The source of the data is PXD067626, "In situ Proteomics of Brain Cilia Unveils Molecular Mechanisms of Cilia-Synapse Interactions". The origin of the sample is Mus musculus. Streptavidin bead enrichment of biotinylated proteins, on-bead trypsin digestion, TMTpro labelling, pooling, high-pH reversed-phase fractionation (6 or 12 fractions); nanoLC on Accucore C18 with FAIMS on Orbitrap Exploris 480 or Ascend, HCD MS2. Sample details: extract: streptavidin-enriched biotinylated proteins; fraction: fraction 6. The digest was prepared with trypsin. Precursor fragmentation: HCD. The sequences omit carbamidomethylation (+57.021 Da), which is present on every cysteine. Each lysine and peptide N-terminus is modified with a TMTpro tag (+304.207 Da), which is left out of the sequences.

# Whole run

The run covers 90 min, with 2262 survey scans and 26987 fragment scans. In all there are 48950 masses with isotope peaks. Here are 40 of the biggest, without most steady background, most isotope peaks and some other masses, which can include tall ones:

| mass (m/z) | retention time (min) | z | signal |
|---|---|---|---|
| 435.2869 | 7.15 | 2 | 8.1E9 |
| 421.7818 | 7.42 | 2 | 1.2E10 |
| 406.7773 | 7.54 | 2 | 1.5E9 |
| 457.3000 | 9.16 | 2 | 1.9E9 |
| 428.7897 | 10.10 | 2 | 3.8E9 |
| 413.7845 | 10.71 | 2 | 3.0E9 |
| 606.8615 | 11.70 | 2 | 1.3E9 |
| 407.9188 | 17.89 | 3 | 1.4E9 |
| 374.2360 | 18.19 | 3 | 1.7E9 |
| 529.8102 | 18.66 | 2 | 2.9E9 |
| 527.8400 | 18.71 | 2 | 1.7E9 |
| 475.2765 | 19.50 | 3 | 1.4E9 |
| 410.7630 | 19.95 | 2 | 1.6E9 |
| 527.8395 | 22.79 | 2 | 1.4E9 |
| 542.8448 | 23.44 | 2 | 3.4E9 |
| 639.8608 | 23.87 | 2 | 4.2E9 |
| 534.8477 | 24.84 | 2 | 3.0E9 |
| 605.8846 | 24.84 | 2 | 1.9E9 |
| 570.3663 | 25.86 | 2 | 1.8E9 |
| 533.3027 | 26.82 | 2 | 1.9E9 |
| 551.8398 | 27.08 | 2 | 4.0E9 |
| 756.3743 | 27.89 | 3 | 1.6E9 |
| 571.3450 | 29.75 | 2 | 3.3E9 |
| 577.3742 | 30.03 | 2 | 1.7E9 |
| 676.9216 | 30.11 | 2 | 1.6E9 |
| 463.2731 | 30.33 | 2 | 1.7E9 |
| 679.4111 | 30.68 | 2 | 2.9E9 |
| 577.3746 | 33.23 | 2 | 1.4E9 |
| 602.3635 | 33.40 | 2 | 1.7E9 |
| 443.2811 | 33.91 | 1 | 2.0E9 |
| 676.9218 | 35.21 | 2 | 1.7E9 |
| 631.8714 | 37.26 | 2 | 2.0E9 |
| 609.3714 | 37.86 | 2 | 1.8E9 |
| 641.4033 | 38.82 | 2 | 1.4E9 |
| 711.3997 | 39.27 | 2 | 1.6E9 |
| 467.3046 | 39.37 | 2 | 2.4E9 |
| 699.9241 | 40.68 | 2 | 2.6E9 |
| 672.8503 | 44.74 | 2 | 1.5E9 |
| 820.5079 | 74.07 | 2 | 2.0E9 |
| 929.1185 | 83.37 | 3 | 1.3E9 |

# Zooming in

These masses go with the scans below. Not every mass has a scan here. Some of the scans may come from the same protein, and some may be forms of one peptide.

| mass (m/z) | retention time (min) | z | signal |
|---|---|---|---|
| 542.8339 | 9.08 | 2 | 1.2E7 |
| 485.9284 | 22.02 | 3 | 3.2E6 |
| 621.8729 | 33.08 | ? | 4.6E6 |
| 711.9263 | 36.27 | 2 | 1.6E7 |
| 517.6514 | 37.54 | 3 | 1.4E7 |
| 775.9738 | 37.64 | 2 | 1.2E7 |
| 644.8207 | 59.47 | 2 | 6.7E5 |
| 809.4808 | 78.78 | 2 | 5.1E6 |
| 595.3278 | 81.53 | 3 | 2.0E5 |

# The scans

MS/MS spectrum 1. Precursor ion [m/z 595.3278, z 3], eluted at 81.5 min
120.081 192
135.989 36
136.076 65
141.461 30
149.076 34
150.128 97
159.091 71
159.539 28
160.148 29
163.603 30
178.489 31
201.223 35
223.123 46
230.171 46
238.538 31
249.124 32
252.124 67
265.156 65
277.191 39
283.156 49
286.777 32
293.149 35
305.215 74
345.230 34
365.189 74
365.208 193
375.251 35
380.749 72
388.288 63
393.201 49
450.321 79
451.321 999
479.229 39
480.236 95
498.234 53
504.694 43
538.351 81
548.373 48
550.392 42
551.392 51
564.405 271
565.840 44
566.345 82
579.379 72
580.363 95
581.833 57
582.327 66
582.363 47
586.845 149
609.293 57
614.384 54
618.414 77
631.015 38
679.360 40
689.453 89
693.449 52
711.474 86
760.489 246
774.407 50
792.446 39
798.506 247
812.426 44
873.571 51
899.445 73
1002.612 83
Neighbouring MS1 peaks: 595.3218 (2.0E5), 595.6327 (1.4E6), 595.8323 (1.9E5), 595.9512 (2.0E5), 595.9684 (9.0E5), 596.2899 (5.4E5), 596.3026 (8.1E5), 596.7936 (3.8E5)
Shortlist: none found

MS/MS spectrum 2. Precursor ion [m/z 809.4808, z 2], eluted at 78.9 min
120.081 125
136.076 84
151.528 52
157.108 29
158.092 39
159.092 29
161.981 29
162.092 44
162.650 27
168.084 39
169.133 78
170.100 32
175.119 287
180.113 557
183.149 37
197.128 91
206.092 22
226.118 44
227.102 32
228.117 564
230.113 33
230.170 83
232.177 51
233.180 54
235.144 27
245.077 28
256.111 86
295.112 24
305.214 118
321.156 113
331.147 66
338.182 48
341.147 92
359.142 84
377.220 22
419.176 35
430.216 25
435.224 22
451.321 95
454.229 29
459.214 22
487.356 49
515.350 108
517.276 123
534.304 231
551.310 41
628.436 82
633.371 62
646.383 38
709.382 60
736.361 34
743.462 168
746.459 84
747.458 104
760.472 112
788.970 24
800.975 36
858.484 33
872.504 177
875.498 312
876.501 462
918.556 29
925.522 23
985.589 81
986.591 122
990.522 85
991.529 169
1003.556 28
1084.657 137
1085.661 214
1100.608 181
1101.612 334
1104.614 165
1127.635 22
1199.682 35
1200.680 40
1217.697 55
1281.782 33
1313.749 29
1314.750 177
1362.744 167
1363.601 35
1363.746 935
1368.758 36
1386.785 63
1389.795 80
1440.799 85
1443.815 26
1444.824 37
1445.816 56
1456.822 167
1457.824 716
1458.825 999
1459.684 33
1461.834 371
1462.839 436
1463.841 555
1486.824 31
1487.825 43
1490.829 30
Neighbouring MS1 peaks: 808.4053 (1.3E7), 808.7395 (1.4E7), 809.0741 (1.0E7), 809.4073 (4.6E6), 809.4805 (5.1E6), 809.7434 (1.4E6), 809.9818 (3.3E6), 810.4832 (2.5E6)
Shortlist:
1) PLLDEIVPVYR (prob. 99%)
Source protein: Golgi resident protein GCP60 (Acbd3, Q8BMP6)
Fragment ions: 136.076 -> immonium Y, 157.108 -> y1-18, 158.092 -> y1-17, 175.119 -> y1, 305.214 -> whole tag, 321.156 -> y2-17, 338.182 -> y2, 487.356 -> a2, 515.350 -> b2, 517.276 -> y4-17, 534.304 -> y4, 628.436 -> b3, 633.371 -> y5, 743.462 -> b4, 746.459 -> y6, 872.504 -> b5, 875.498 -> y7, 985.589 -> b6, 990.522 -> y8, 1084.657 -> b7

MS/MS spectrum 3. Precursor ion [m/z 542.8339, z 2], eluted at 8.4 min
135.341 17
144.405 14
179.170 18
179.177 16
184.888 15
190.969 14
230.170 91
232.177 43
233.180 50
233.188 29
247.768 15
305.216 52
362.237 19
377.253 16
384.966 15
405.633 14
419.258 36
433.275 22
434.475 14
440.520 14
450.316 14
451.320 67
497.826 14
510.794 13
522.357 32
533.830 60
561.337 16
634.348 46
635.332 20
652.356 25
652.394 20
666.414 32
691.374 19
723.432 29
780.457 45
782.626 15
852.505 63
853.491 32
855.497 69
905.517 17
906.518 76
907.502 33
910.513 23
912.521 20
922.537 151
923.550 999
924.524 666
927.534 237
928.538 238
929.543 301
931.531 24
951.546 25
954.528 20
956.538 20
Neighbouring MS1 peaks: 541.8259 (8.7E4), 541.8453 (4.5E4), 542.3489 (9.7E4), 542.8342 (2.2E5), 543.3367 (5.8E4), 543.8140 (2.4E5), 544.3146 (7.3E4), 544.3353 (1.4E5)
Shortlist: unidentified

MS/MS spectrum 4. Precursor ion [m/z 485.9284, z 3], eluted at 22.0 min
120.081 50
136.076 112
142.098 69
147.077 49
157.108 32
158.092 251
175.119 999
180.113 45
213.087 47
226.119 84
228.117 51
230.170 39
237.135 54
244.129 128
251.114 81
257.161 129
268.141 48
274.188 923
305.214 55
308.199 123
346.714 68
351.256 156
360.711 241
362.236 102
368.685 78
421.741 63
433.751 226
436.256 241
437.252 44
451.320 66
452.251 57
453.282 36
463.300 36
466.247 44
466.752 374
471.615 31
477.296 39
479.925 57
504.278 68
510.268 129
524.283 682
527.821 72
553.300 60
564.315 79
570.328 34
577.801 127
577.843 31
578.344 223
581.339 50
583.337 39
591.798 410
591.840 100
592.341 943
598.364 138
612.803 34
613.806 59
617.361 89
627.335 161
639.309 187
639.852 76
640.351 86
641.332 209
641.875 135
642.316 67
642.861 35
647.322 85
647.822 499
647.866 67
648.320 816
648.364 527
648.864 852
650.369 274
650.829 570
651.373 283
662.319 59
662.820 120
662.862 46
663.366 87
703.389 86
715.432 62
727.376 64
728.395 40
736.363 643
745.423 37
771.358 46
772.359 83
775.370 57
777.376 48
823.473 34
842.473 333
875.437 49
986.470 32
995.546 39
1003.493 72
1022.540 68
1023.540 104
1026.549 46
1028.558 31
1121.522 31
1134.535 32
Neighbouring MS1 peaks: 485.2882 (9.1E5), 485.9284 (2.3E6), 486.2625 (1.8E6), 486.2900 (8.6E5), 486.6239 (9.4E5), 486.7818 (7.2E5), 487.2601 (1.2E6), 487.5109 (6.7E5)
Shortlist:
1) MQRPDSYVR (prob. 99%)
Source protein: (Lyso)-N-acylphosphatidylethanolamine lipase (Abhd4, Q8VD66)
Fragment ions: 136.076 -> immonium Y, 157.108 -> y1-18, 158.092 -> y1-17, 175.119 -> y1, 257.161 -> y2-17, 274.188 -> y2, 305.214 -> whole tag, 360.711 -> b3^2, 368.685 -> y6^2, 436.256 -> b1, 437.252 -> y3, 466.752 -> b5^2, 479.925 -> parent-18^3, 510.268 -> b6^2, 524.283 -> y4, 564.315 -> b2, 591.798 -> b7^2, 639.309 -> y5, 641.332 -> b8^2, 703.389 -> b3-17, 736.363 -> y6, 875.437 -> y7-17, 1003.493 -> y8-17

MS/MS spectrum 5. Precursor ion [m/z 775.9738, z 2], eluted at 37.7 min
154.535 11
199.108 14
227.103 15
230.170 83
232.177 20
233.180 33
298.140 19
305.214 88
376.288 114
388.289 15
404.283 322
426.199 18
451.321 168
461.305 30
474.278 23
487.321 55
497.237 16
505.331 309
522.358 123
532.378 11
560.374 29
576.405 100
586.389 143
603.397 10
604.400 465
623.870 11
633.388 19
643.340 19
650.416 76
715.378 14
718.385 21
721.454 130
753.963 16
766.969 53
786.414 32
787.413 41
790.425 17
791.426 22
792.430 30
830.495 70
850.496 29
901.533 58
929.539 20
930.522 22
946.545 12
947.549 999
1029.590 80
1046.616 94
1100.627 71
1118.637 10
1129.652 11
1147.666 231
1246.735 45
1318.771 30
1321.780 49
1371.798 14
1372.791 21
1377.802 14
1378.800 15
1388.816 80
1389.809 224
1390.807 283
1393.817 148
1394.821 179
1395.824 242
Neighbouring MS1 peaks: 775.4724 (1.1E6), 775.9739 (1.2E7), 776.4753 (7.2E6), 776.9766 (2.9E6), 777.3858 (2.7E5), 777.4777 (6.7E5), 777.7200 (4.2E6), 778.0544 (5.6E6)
Shortlist:
1) VTVPEAQAK (prob. 99%)
Source protein: Sodium/potassium/calcium exchanger 2 (Slc24a2, Q8BUN9)
Fragment ions: 199.108 -> PE-28 internal, 227.103 -> PE internal, 298.140 -> PEA internal, 305.214 -> whole tag, 376.288 -> a1, 404.283 -> b1, 426.199 -> PEAQ internal, 451.321 -> y1, 474.278 -> y6^2, 487.321 -> b2-18, 497.237 -> PEAQA internal, 505.331 -> b2, 522.358 -> y2, 576.405 -> a3, 586.389 -> b3-18, 604.400 -> b3, 633.388 -> y3-17, 650.416 -> y3, 721.454 -> y4, 766.969 -> parent-18^2, 830.495 -> b5, 850.496 -> y5, 901.533 -> b6, 929.539 -> y6-18, 930.522 -> y6-17, 947.549 -> y6, 1029.590 -> b7, 1046.616 -> y7, 1100.627 -> b8, 1129.652 -> y8-18, 1147.666 -> y8

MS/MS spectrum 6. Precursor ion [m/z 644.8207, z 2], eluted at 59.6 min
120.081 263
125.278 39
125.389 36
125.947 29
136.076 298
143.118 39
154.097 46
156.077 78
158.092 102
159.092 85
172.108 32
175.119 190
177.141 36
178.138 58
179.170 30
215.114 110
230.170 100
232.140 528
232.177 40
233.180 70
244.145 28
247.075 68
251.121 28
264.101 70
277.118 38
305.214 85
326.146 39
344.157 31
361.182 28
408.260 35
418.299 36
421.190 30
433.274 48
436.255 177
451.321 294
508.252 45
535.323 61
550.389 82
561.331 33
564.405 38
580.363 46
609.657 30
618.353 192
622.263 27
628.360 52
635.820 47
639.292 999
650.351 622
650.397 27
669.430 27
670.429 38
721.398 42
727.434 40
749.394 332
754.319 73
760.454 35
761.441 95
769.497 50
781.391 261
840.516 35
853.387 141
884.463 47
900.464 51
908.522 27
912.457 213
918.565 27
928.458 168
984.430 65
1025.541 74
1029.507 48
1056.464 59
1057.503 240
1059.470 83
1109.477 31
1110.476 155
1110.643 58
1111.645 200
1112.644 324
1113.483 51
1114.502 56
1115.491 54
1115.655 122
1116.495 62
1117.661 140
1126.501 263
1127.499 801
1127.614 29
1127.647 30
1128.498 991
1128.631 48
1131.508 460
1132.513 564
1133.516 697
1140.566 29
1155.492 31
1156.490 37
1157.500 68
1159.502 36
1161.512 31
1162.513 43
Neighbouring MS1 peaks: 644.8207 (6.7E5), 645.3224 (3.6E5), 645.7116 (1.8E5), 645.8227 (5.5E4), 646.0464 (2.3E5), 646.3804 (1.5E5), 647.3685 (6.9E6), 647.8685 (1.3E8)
Shortlist:
1) MVDMFEGR (prob. 99%)
Source protein: ATP-binding cassette sub-family C member 8 (Abcc8, B2RUS7)
Fragment ions: 120.081 -> immonium F, 158.092 -> y1-17, 175.119 -> y1, 215.114 -> y2-17, 232.140 -> y2, 305.214 -> whole tag, 344.157 -> y3-17, 361.182 -> y3, 408.260 -> a1, 436.255 -> b1, 508.252 -> y4, 535.323 -> b2, 622.263 -> y5-17, 635.820 -> parent-18^2, 639.292 -> y5, 650.351 -> b3, 754.319 -> y6, 781.391 -> b4, 853.387 -> y7, 900.464 -> a5, 928.458 -> b5, 1029.507 -> a6, 1057.503 -> b6

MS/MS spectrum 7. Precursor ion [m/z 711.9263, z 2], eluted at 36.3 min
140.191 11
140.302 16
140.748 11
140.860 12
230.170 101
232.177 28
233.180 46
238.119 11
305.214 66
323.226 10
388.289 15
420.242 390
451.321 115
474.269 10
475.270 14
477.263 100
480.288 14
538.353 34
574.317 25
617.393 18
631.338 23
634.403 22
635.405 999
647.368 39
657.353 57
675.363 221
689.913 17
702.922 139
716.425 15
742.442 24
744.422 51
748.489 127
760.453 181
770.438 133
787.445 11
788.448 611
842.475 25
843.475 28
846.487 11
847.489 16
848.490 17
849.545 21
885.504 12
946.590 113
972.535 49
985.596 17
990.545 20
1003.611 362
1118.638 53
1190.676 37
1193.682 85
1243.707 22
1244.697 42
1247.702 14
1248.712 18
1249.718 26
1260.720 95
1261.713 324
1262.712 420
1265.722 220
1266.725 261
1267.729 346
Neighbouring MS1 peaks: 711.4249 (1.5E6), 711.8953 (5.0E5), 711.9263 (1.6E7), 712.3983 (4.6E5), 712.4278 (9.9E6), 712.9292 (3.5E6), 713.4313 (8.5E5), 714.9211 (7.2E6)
Shortlist:
1) DGPTLPSK (prob. 99%)
Source protein: Sodium/potassium/calcium exchanger 2 (Slc24a2, Q8BUN9)
Fragment ions: 305.214 -> whole tag, 420.242 -> b1, 451.321 -> y1, 477.263 -> b2, 538.353 -> y2, 574.317 -> b3, 617.393 -> y3-18, 635.405 -> y3, 647.368 -> a4, 657.353 -> b4-18, 675.363 -> b4, 702.922 -> parent-18^2, 748.489 -> y4, 760.453 -> a5, 770.438 -> b5-18, 788.448 -> b5, 849.545 -> y5, 885.504 -> b6, 946.590 -> y6, 972.535 -> b7, 985.596 -> y7-18, 1003.611 -> y7

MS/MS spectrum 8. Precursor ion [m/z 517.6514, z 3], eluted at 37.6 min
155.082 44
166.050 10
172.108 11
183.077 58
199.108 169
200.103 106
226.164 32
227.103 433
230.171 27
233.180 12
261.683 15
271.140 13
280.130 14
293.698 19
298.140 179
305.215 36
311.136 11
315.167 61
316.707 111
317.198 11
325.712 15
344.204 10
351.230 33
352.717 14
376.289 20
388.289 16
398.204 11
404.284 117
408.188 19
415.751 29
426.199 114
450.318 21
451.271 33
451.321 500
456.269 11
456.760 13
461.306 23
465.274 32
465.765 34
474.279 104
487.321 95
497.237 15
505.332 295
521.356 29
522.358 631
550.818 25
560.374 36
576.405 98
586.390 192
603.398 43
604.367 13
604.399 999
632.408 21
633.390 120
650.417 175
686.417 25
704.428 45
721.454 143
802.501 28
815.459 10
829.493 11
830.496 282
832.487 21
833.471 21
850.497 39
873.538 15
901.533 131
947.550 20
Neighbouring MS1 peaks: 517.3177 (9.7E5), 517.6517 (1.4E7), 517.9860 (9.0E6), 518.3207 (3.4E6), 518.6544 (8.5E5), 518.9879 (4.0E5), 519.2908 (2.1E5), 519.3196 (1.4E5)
The same neutral mass as scan 5, at another charge and at about the same time. Recurring here: scan 5's b6, y1, y2, y3, y4, y5, y6 and y6^2.
Shortlist:
1) VTVPEAQAK (prob. 99%)
Source protein: Sodium/potassium/calcium exchanger 2 (Slc24a2, Q8BUN9)
Fragment ions: 172.108 -> AQ-28 internal, 199.108 -> PE-28 internal, 200.103 -> AQ internal, 226.164 -> y1^2, 227.103 -> PE internal, 261.683 -> y2^2, 271.140 -> AQA internal, 280.130 -> PEA-18 internal, 298.140 -> PEA internal, 305.215 -> whole tag, 317.198 -> y3-17^2, 325.712 -> y3^2, 352.717 -> y4-17^2, 376.289 -> a1, 404.284 -> b1, 426.199 -> PEAQ internal, 451.321 -> y1, 465.274 -> y6-18^2, 465.765 -> y6-17^2, 474.279 -> y6^2, 487.321 -> b2-18, 497.237 -> PEAQA internal, 505.332 -> b2, 522.358 -> y2, 576.405 -> a3, 586.390 -> b3-18, 604.399 -> b3, 632.408 -> y3-18, 633.390 -> y3-17, 650.417 -> y3, 704.428 -> y4-17, 721.454 -> y4, 802.501 -> a5, 830.496 -> b5, 832.487 -> y5-18, 833.471 -> y5-17, 850.497 -> y5, 873.538 -> a6, 901.533 -> b6, 947.550 -> y6

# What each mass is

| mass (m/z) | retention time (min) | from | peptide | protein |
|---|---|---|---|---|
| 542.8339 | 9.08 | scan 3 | unlabelled | - |
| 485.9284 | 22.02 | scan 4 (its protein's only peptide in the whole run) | MQRPDSYVR | Abhd4 (rests on one peptide) |
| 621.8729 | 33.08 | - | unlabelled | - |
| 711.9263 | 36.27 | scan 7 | DGPTLPSK | Slc24a2 |
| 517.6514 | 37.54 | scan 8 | VTVPEAQAK | Slc24a2 |
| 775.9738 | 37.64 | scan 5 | VTVPEAQAK | Slc24a2 |
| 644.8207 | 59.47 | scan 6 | MVDMFEGR | Abcc8 |
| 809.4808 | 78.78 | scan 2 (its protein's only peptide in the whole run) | PLLDEIVPVYR | Acbd3 (rests on one peptide) |
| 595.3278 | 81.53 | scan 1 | unlabelled | - |

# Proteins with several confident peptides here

- Scans 5, 7 and 8: 2 peptides of Sodium/potassium/calcium exchanger 2 (Slc24a2, Q8BUN9). These scans cover residues 303-311 and 319-326 of its 666 residues.